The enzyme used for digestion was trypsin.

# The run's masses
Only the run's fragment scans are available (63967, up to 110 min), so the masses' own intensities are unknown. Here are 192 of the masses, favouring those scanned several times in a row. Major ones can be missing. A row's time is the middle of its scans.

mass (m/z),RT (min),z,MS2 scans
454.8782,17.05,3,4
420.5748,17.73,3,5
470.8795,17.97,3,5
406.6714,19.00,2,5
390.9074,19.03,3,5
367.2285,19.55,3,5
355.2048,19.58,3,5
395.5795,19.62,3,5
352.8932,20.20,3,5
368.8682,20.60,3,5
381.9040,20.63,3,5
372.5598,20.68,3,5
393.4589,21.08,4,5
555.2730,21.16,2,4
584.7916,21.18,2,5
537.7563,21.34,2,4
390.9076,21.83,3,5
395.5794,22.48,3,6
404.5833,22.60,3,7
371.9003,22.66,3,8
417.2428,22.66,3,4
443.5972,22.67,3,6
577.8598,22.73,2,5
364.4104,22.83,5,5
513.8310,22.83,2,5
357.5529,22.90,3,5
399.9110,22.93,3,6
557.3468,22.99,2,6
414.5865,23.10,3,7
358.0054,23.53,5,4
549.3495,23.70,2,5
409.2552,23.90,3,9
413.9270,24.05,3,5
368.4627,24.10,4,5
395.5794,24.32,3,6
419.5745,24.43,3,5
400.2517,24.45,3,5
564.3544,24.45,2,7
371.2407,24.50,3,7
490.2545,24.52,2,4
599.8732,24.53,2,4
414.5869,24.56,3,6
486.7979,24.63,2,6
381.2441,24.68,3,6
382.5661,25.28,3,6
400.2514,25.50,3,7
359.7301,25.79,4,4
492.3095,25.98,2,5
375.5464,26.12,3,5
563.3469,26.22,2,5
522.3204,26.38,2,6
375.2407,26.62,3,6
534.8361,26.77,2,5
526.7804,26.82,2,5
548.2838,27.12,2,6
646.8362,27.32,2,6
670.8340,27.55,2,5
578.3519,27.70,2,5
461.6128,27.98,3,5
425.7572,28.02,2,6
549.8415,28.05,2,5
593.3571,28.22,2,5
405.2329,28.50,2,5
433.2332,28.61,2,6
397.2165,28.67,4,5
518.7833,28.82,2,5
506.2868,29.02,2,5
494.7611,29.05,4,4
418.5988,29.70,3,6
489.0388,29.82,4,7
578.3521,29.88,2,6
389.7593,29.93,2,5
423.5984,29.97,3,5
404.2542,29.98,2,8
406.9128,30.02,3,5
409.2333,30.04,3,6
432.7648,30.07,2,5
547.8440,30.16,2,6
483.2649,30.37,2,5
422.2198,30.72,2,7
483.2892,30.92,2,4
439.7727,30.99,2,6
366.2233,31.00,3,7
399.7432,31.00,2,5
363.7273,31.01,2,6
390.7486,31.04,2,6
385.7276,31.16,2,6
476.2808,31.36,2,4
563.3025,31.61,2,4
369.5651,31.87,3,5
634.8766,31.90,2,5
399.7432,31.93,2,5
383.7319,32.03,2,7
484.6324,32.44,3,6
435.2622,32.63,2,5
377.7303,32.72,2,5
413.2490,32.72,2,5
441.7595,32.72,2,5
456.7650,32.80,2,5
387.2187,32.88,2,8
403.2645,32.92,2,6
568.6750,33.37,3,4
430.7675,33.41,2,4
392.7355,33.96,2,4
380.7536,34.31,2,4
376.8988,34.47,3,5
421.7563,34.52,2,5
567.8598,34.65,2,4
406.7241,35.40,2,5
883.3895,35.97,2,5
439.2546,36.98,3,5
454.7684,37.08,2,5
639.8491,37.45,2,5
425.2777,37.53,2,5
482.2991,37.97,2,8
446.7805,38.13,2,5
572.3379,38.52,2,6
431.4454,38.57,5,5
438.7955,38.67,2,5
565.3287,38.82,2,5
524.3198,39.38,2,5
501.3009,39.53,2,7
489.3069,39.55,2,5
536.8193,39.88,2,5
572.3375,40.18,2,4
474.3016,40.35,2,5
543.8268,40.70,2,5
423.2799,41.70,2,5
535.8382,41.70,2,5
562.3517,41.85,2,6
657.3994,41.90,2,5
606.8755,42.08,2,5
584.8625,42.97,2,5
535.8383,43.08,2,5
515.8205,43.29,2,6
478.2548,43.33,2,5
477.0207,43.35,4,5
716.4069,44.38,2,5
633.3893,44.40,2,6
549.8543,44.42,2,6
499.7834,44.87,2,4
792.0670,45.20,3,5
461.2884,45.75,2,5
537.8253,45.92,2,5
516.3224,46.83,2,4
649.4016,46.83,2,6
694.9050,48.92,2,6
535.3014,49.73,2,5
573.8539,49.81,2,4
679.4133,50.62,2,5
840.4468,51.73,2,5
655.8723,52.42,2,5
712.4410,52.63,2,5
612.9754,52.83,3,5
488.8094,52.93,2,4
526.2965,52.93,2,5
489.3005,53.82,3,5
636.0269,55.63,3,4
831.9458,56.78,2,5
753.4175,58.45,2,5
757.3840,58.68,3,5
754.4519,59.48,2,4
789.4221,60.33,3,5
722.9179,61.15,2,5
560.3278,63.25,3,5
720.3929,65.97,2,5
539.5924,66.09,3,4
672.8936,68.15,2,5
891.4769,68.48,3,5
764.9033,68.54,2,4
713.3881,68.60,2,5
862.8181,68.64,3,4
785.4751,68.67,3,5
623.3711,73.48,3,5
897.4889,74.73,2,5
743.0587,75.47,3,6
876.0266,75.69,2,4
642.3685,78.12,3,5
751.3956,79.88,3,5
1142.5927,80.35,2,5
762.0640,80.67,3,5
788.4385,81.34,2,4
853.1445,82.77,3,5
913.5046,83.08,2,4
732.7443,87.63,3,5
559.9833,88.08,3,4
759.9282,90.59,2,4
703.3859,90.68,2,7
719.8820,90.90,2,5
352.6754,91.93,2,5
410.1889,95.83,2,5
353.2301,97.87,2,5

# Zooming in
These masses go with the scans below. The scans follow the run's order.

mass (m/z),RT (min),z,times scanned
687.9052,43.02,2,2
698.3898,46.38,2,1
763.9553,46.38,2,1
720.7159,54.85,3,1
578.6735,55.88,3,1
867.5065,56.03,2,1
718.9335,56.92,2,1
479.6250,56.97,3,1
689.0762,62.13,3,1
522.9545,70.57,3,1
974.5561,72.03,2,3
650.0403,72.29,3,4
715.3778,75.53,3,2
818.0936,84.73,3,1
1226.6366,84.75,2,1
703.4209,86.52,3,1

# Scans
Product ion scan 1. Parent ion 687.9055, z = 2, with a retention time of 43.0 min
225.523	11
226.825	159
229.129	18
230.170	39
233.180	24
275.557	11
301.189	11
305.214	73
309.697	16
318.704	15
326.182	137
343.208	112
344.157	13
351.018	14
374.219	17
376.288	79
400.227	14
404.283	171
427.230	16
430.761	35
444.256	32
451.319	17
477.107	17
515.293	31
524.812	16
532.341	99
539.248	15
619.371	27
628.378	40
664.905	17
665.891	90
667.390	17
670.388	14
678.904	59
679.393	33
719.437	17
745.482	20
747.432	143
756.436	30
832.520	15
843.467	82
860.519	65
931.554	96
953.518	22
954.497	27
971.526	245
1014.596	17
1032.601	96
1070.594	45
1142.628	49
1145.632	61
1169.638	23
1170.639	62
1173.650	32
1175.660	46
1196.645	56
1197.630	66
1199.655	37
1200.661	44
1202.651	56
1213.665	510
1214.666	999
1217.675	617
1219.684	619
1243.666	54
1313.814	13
Best match: (tmtpro)-VQSQLATPAR
Conf.: 99%
Peak labels: y(9) 971.526; b(1) 404.283; b(4) 747.432; y(3)-17 326.182; y(3) 343.208; b(2) 532.341; b(6) 931.554; b(7) 1032.601; y(8) 843.467; a(1) 376.288; whole tag 305.214; b(5) 860.519; precursor-18^2+ 678.904; y(6) 628.378; precursor-17^2+ 679.393; y(4) 444.256; y(5) 515.293; y(7) 756.436; b(3) 619.371; y(9)-17 954.497; y(9)-18 953.518; y(2)-17 229.129; b(7)-18 1014.596; a(4) 719.437; y(4)-17 427.230; a(5) 832.520; int. QSQ 344.157

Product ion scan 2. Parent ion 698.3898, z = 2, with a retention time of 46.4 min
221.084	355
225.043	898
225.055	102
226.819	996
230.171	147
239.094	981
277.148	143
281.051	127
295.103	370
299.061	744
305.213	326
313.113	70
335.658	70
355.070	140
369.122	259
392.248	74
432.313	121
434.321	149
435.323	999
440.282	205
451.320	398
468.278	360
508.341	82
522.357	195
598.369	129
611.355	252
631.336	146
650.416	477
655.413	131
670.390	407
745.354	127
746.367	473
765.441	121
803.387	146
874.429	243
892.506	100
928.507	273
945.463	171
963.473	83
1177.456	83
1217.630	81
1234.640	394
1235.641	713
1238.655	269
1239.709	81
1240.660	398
Best match: (tmtpro)-YYDGAAK(tmtpro)
Conf.: 99%
Peak labels: y(4) 650.416; b(3) 746.367; y(1) 451.320; b(1) 468.278; whole tag 305.213; y(6) 928.507; b(5) 874.429; a(1) 440.282; y(2) 522.357; b(6) 945.463; b(4) 803.387; b(2) 631.336; y(5) 765.441

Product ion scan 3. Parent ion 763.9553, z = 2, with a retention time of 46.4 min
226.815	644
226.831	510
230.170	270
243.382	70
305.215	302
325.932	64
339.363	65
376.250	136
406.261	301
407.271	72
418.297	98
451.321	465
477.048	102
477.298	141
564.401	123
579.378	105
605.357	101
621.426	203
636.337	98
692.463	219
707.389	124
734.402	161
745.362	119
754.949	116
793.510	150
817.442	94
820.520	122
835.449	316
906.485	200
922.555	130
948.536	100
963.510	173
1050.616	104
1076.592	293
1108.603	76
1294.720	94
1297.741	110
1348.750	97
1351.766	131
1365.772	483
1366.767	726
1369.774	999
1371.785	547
Best match: (tmtpro)-TAQETAGLK(tmtpro)
Conf.: 99%
Peak labels: y(1) 451.321; b(5) 835.449; whole tag 305.215; b(1) 406.261; b(8) 1076.592; y(4) 692.463; y(3) 621.426; b(6) 906.485; b(7) 963.510; b(4) 734.402; y(5) 793.510; b(2) 477.298; y(6) 922.555; y(2) 564.401; precursor-18^2+ 754.949; y(7) 1050.616; b(3) 605.357; b(5)-18 817.442

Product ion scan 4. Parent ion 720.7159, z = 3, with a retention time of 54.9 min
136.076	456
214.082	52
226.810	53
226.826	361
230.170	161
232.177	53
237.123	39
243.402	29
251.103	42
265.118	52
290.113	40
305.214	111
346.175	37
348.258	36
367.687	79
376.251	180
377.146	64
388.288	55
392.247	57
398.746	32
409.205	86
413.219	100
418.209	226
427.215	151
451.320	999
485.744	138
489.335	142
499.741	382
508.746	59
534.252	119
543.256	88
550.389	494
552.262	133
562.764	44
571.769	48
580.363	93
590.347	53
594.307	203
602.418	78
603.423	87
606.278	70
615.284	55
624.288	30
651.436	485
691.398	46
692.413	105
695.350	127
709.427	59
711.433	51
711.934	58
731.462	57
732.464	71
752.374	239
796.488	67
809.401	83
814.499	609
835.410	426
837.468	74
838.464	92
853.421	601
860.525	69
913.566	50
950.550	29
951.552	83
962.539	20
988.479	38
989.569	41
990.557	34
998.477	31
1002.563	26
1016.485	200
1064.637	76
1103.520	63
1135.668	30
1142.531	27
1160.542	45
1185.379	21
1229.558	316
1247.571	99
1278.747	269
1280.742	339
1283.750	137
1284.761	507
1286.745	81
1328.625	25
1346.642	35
Best match: (tmtpro)-SSDTGTYSGSVYTVK(tmtpro)
Conf.: 99%
Peak labels: y(1) 451.320; y(4) 814.499; b(6) 853.421; y(2) 550.389; y(3) 651.436; imm Y 136.076; b(6)-18 835.410; b(10)-18 1229.558; b(5) 752.374; b(3) 594.307; b(7) 1016.485; b(4) 695.350; whole tag 305.214; b(10) 1247.571; y(4)-18 796.488; b(8) 1103.520; b(1) 392.247; int. TY 265.118; y(5) 913.566; b(9) 1160.542; int. YS 251.103; int. TY-28 237.123; b(11) 1346.642; y(4)-18^2+ 398.746; b(7)-18 998.477; b(9)-18 1142.531; b(11)-18 1328.625

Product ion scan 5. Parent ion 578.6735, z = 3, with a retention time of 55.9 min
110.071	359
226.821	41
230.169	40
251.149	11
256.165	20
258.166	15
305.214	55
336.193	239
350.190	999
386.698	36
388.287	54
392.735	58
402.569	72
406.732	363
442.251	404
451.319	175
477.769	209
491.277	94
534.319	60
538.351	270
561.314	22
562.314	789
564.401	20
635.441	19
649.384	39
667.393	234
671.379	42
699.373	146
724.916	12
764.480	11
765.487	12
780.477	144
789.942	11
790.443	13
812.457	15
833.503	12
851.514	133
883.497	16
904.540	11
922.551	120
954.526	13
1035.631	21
Best match: (tmtpro)-DAAHLAALESK(tmtpro)
Conf.: 99%
Peak labels: b(4)^2+ 350.190; b(3) 562.314; b(6)^2+ 442.251; b(5)^2+ 406.732; imm H 110.071; y(2) 538.351; y(3) 667.393; b(7)^2+ 477.769; y(1) 451.319; b(4) 699.373; y(4) 780.477; y(5) 851.514; y(6) 922.551; b(2) 491.277; whole tag 305.214; a(4) 671.379; y(3)-18 649.384; y(7) 1035.631; int. LAA 256.165; b(6) 883.497; b(5) 812.457; b(7) 954.526; y(5)-18 833.503; int. HL 251.149; y(6)-18 904.540

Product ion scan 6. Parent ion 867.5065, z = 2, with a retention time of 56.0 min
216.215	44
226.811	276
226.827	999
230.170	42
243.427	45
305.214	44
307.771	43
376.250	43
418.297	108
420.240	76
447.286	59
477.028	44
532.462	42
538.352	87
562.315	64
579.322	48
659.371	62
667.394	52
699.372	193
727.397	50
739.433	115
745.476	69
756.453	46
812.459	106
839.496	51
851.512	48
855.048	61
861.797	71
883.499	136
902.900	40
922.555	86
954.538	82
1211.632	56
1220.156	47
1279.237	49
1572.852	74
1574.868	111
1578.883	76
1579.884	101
The same neutral mass as scan 5, in a different charge state and at about the same time. Shared peaks include scan 5's b(4), b(5), b(6), b(7), y(2), y(3), y(5) and y(6).
Best match: (tmtpro)-DAAHLAALESK(tmtpro)
Conf.: 99%
Peak labels: b(4) 699.372; b(6) 883.499; b(5) 812.459; y(2) 538.352; y(6) 922.555; b(7) 954.538; b(1) 420.240; b(3) 562.315; y(3) 667.394; y(5) 851.512; whole tag 305.214

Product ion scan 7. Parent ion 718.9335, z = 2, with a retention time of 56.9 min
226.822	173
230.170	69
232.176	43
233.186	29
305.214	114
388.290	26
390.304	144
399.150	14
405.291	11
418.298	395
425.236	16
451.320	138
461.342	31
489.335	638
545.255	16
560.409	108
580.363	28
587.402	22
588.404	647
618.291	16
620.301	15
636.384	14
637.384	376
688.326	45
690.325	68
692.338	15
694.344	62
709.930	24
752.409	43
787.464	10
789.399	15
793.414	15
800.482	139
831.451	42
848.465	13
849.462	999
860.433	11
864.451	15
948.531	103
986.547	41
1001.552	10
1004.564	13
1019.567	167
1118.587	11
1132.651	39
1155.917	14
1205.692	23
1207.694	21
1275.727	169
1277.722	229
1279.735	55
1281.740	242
Best match: (tmtpro)-IAVPDGEK(tmtpro)
Conf.: 99%
Peak labels: y(5) 849.462; b(3) 588.404; b(2) 489.335; b(1) 418.298; y(3) 637.384; y(7) 1019.567; a(1) 390.304; b(5) 800.482; y(1) 451.320; whole tag 305.214; a(3) 560.409; y(6) 948.531; y(4) 752.409; y(5)-18 831.451; b(7) 986.547; a(2) 461.342; y(2) 580.363; precursor-18^2+ 709.930; y(5)^2+ 425.236; int. PDGE 399.150; y(7)-18 1001.552

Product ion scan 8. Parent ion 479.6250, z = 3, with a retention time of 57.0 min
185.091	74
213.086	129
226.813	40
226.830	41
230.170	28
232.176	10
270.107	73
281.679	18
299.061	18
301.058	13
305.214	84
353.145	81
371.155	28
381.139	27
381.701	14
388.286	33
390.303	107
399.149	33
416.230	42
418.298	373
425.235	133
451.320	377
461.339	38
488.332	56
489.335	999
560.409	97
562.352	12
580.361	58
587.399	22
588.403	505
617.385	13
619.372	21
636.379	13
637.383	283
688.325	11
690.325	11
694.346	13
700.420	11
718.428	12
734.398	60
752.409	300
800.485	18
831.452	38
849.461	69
Same neutral mass as scan 7, in a different charge state and at about the same time. Shared peaks include that scan's b(3), b(5), y(1), y(2), y(3), y(4), y(5) and y(5)^2+.
Best match: (tmtpro)-IAVPDGEK(tmtpro)
Conf.: 99%
Peak labels: b(2) 489.335; b(3) 588.403; y(1) 451.320; b(1) 418.298; y(4) 752.409; y(3) 637.383; y(5)^2+ 425.235; int. PD 213.086; a(1) 390.303; a(3) 560.409; whole tag 305.214; int. PD-28 185.091; int. PDG 270.107; y(5) 849.461; y(4)-18 734.398; y(2) 580.361; y(5)-18^2+ 416.230; a(2) 461.339; y(5)-18 831.452; int. PDGE 399.149; y(3)-18 619.372; b(5) 800.485; y(2)-18^2+ 281.679; y(2)-18 562.352

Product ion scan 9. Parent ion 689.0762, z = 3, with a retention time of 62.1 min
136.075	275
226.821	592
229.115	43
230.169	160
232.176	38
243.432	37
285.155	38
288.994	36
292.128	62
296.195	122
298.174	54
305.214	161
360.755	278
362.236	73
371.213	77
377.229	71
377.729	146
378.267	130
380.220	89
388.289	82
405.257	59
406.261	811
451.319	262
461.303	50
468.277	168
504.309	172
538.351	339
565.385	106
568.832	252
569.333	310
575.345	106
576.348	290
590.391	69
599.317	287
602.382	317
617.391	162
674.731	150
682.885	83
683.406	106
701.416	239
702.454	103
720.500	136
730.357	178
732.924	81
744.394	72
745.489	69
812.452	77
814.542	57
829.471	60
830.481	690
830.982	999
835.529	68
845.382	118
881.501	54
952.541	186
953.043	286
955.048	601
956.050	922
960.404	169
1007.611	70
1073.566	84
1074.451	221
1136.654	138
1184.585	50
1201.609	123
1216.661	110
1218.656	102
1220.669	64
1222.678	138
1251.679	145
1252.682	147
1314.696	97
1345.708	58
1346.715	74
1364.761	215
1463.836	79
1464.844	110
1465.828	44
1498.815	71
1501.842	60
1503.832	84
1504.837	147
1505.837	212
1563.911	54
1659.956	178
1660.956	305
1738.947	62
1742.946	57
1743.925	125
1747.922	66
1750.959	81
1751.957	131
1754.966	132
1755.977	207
Best match: (tmtpro)-TPVVIDETADIK(tmtpro)R
Conf.: 99%
Peak labels: y(12)^2+ iso1 830.982; b(1) 406.261; y(12)^2+ 830.481; b(3) 602.382; y(7)^2+ iso1 569.333; y(12) iso1 1660.956; y(3)^2+ 360.755; y(7)^2+ 568.832; y(9) 1364.761; y(12) 1659.956; y(6)^2+ 504.309; whole tag 305.214; y(8) iso1 1252.682; y(8) 1251.679; y(7) 1136.654; y(3) 720.500; a(1) 378.267; int. PVV 296.195; y(10) iso1 1464.844; precursor-17^3+ 683.406; y(9)^2+ 682.885; y(10) 1463.836; b(10) iso1 1346.715; y(6) 1007.611; y(2)-17 590.391; y(4) 835.529; b(10) 1345.708; b(5) 814.542

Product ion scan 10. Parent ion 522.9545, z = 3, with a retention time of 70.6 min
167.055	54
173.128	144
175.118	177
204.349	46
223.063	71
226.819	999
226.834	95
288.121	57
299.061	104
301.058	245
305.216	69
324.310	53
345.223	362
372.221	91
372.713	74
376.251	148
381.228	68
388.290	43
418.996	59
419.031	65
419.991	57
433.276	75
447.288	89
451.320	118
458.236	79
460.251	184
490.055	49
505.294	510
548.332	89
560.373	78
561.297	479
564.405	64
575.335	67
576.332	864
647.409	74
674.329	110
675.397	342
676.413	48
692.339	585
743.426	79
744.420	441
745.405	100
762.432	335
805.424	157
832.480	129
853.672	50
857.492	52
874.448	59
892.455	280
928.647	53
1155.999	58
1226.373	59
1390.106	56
Best match: (tmtpro)-AEAVSIMTDAVR
Conf.: 99%
Peak labels: b(3) 576.332; y(6) 692.339; b(2) 505.294; y(5) 561.297; b(5)-18 744.420; y(3) 345.223; b(4) 675.397; b(5) 762.432; y(8) 892.455; y(4) 460.251; y(1) 175.118; y(7) 805.424; b(1) 376.251; y(6)-18 674.329; a(3) 548.332; whole tag 305.216; y(8)-18 874.448; int. TDA 288.121

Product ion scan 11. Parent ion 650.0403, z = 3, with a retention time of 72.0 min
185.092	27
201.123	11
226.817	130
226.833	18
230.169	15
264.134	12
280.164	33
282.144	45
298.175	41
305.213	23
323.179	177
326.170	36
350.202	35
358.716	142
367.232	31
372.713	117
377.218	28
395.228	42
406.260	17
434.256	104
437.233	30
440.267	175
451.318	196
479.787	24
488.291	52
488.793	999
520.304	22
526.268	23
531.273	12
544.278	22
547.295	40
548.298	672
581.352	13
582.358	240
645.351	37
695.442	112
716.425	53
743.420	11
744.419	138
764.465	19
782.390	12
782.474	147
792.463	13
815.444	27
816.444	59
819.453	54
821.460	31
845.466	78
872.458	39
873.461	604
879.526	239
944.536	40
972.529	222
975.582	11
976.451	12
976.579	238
Best match: (tmtpro)-ENPVEVPPSLMK(tmtpro)
Conf.: 99%
Peak labels: y(6)^2+ 488.793; b(2) 548.298; b(5) 873.461; y(2) 582.358; y(5) 879.526; y(6) 976.579; b(6) 972.529; y(1) 451.318; y(5)^2+ 440.267; y(4) 782.474; b(4) 744.419; y(3) 695.442; b(1) 434.256; a(5) 845.466; a(4) 716.425; int. PPS 282.144; int. PPSL 395.228; int. PSL 298.175; a(6) 944.536; b(3) 645.351; int. PVE 326.170; int. PSL-18 280.164; int. PS 185.092; y(6)-18^2+ 479.787; int. PPSLM 526.268; whole tag 305.213; a(2) 520.304; y(4)-18 764.465; a(1) 406.260; int. PPS-18 264.134; b(2)-17 531.273; int. SL 201.123

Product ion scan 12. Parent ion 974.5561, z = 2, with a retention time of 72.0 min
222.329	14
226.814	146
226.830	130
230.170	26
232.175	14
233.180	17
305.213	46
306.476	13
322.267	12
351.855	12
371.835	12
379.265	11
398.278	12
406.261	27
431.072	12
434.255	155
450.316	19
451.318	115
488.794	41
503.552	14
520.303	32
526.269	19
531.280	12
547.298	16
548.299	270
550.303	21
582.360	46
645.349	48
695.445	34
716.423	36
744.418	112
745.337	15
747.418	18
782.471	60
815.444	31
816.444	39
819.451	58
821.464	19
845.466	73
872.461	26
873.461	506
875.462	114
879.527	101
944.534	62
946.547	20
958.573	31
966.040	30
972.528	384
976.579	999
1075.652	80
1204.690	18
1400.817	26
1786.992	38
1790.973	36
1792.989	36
Same neutral mass as scan 11, in a different charge state and at about the same time. Recurring here: scan 11's b(6), y(1), y(2), y(3), y(4), y(5), y(6) and y(6)^2+.
Best match: (tmtpro)-ENPVEVPPSLMK(tmtpro)
Conf.: 99%
Peak labels: y(6) 976.579; b(5) 873.461; b(6) 972.528; b(2) 548.299; b(1) 434.255; y(1) 451.318; b(4) 744.418; y(5) 879.527; y(7) 1075.652; a(5) 845.466; a(6) 944.534; y(4) 782.471; b(3) 645.349; whole tag 305.213; y(2) 582.360; y(6)^2+ 488.794; a(4) 716.423; y(3) 695.445; a(2) 520.303; y(6)-18 958.573; precursor-17^2+ 966.040; a(1) 406.261; y(10) 1400.817; int. PPSLM 526.269; y(8) 1204.690

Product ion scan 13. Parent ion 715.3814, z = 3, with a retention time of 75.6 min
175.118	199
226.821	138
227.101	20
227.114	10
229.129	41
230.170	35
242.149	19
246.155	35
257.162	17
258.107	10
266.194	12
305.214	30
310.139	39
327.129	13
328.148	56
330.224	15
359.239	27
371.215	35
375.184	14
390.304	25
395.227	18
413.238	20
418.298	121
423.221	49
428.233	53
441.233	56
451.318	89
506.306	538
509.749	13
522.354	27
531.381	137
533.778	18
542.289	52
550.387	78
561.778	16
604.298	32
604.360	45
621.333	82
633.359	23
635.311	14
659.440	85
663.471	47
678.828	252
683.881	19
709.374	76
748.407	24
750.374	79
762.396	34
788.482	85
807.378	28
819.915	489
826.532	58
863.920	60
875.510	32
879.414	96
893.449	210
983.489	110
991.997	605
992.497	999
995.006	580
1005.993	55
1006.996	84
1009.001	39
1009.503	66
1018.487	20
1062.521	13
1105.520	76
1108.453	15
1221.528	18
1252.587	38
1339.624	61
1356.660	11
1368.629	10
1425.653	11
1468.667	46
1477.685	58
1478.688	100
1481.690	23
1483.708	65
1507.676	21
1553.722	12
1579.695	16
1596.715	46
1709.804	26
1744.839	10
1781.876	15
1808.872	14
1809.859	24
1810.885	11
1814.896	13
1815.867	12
Best match: (tmtpro)-LIQESFSREEDFIAR
Conf.: 65%
Alternative assignments: (tmtpro)-LLQESFSREEDFIAR (35%)
The sequence fits with Ile and with Leu.
Peak labels (top candidate): y(4) 506.306; b(11)^2+ 819.915; y(11)^2+ 678.828; b(12)^2+ 893.449; y(1) 175.118; b(2) 531.381; b(1) 418.298; y(7) 879.414; b(3) 659.440; b(4) 788.482; y(5) 621.333; y(6) 750.374; y(9)-17 1105.520; precursor-18^3+ 709.374; y(11)-17 1339.624; y(14)^2+ 863.920; y(12)-17 1468.667; y(13)-17 1596.715; y(2)-17 229.129; y(10)-17 1252.587; y(2) 246.155; b(10)^2+ 762.396; b(5) 875.510; whole tag 305.214; y(13)^2+ 807.378; y(3) 359.239; y(14)-17 1709.804; a(1) 390.304; b(8)^2+ 633.359; y(8)-17 1018.487; int. IQ 242.149; y(9)^2+ 561.778; y(10)^2+ 635.311; y(8)-17^2+ 509.749; y(11) 1356.660; int. QE 258.107

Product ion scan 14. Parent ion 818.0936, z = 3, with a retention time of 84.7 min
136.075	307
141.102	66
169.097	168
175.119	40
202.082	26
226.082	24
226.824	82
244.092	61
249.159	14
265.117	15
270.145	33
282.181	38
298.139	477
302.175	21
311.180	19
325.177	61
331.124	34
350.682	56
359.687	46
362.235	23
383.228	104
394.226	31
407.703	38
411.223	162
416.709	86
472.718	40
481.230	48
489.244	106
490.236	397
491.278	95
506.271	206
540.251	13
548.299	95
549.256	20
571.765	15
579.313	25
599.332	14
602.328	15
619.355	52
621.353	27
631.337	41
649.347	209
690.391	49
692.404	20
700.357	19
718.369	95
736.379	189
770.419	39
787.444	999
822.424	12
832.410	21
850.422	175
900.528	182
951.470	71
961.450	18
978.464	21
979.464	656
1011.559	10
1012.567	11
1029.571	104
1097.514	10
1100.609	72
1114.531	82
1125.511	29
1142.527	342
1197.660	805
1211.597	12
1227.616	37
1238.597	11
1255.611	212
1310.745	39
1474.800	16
Best match: (tmtpro)-GEGTSNEYLPAEIPALPSFR
Conf.: 99%
Peak labels: y(7) 787.444; y(11) 1197.660; b(7) 979.464; int. PAE 298.139; b(8) 1142.527; imm Y 136.075; b(9) 1255.611; b(4) 649.347; y(4) 506.271; b(5) 736.379; y(8) 900.528; b(6) 850.422; int. PA 169.097; int. LPAE 411.223; y(4)-17 489.244; y(9) 1029.571; b(5)-18 718.369; b(2) 491.278; b(3) 548.299; a(8) 1114.531; y(10) 1100.609; a(7) 951.470; int. PA-28 141.102; int. NE 244.092; y(5) 619.355; y(6) 690.391; b(4)-18 631.337; y(1) 175.119; y(7)-17 770.419; y(12) 1310.745; int. LPA 282.181; a(9) 1227.616; int. SNE 331.124; y(7)^2+ 394.226; a(4) 621.353; int. SN 202.082; int. PAEIPA 579.313; int. NE-18 226.082; b(1) 362.235; b(6)-18 832.410; b(7)-18 961.450; y(5)-17 602.328; y(11)^2+ 599.332; a(6) 822.424; y(9)-18 iso1 1012.567; y(9)-18 1011.559

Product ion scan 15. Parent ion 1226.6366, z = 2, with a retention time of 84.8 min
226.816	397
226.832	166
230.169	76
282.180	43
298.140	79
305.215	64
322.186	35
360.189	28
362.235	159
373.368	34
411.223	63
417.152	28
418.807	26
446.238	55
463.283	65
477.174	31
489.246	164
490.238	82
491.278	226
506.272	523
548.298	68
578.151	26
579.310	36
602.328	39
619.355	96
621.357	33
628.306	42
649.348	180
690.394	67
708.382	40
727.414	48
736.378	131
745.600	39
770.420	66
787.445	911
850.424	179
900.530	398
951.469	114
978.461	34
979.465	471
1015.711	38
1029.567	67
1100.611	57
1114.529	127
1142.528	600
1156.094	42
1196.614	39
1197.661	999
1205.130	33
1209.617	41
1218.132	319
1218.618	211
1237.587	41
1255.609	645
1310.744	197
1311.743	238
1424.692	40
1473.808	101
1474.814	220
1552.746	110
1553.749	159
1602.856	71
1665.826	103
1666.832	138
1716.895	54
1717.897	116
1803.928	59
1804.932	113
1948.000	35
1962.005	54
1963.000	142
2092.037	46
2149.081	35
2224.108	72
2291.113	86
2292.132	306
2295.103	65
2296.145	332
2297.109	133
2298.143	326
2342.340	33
The same neutral mass as scan 14, at another charge and at about the same time. Recurring here: that scan's y(5), y(6), y(7), y(8), y(9), y(10), y(11) and y(12).
Best match: (tmtpro)-GEGTSNEYLPAEIPALPSFR
Conf.: 99%
Peak labels: y(11) 1197.661; y(7) 787.445; b(9) 1255.609; b(8) 1142.528; y(4) 506.272; b(7) 979.465; y(8) 900.530; precursor-17^2+ 1218.132; y(12) iso1 1311.743; b(2) 491.278; y(12) 1310.744; b(4) 649.348; b(6) 850.424; y(4)-17 489.246; b(1) 362.235; b(12) iso1 1553.749; b(13) iso1 1666.832; b(5) 736.378; a(8) 1114.529; a(7) 951.469; y(16) iso1 1804.932; b(12) 1552.746; b(13) 1665.826; y(13) 1473.808; y(5) 619.355; int. PAE 298.140; y(14) 1602.856; b(3) 548.298; y(6) 690.394; y(9) 1029.567; y(7)-17 770.420; a(2) 463.283; whole tag 305.215; int. LPAE 411.223; y(16) 1803.928; y(10) 1100.611; y(18) 1962.005; y(15) 1716.895; int. LPA 282.180; a(5) 708.382; y(5)-17 602.328; int. PAEIPA 579.310; y(2) 322.186

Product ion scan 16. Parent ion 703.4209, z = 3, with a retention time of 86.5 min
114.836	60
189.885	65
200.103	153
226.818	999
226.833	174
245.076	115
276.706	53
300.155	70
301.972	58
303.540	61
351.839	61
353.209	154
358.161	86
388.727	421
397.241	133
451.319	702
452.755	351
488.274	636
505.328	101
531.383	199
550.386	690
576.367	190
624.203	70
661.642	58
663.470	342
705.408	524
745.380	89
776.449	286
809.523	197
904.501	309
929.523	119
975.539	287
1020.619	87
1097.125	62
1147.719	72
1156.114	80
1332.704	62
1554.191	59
Best match: (tmtpro)-TVAQ(deam)AQALDELLVK(tmtpro)
Conf.: 99%
Peak labels: y(1) 451.319; y(2) 550.386; b(4) 705.408; y(3) 663.470; b(6) 904.501; b(7) 975.539; b(5) 776.449; b(3) 576.367; int. AQ 200.103; int. DE 245.076; b(2) 505.328; y(6) 1020.619; int. LDE 358.161; int. VAQ(deam) 300.155; b(10) 1332.704

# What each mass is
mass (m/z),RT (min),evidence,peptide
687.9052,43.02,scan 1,(tmtpro)-VQSQLATPAR
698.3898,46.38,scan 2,(tmtpro)-YYDGAAK(tmtpro)
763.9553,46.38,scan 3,(tmtpro)-TAQETAGLK(tmtpro)
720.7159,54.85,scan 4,(tmtpro)-SSDTGTYSGSVYTVK(tmtpro)
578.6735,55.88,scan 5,(tmtpro)-DAAHLAALESK(tmtpro)
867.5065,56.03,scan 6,(tmtpro)-DAAHLAALESK(tmtpro)
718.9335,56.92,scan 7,(tmtpro)-IAVPDGEK(tmtpro)
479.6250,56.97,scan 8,(tmtpro)-IAVPDGEK(tmtpro)
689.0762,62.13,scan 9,(tmtpro)-TPVVIDETADIK(tmtpro)R
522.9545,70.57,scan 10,(tmtpro)-AEAVSIMTDAVR
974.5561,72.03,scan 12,(tmtpro)-ENPVEVPPSLMK(tmtpro)
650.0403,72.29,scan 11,(tmtpro)-ENPVEVPPSLMK(tmtpro)
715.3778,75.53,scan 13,(tmtpro)-LIQESFSREEDFIAR (I or L uncertain)
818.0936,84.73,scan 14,(tmtpro)-GEGTSNEYLPAEIPALPSFR
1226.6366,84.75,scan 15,(tmtpro)-GEGTSNEYLPAEIPALPSFR
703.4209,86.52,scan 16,(tmtpro)-TVAQ(deam)AQALDELLVK(tmtpro)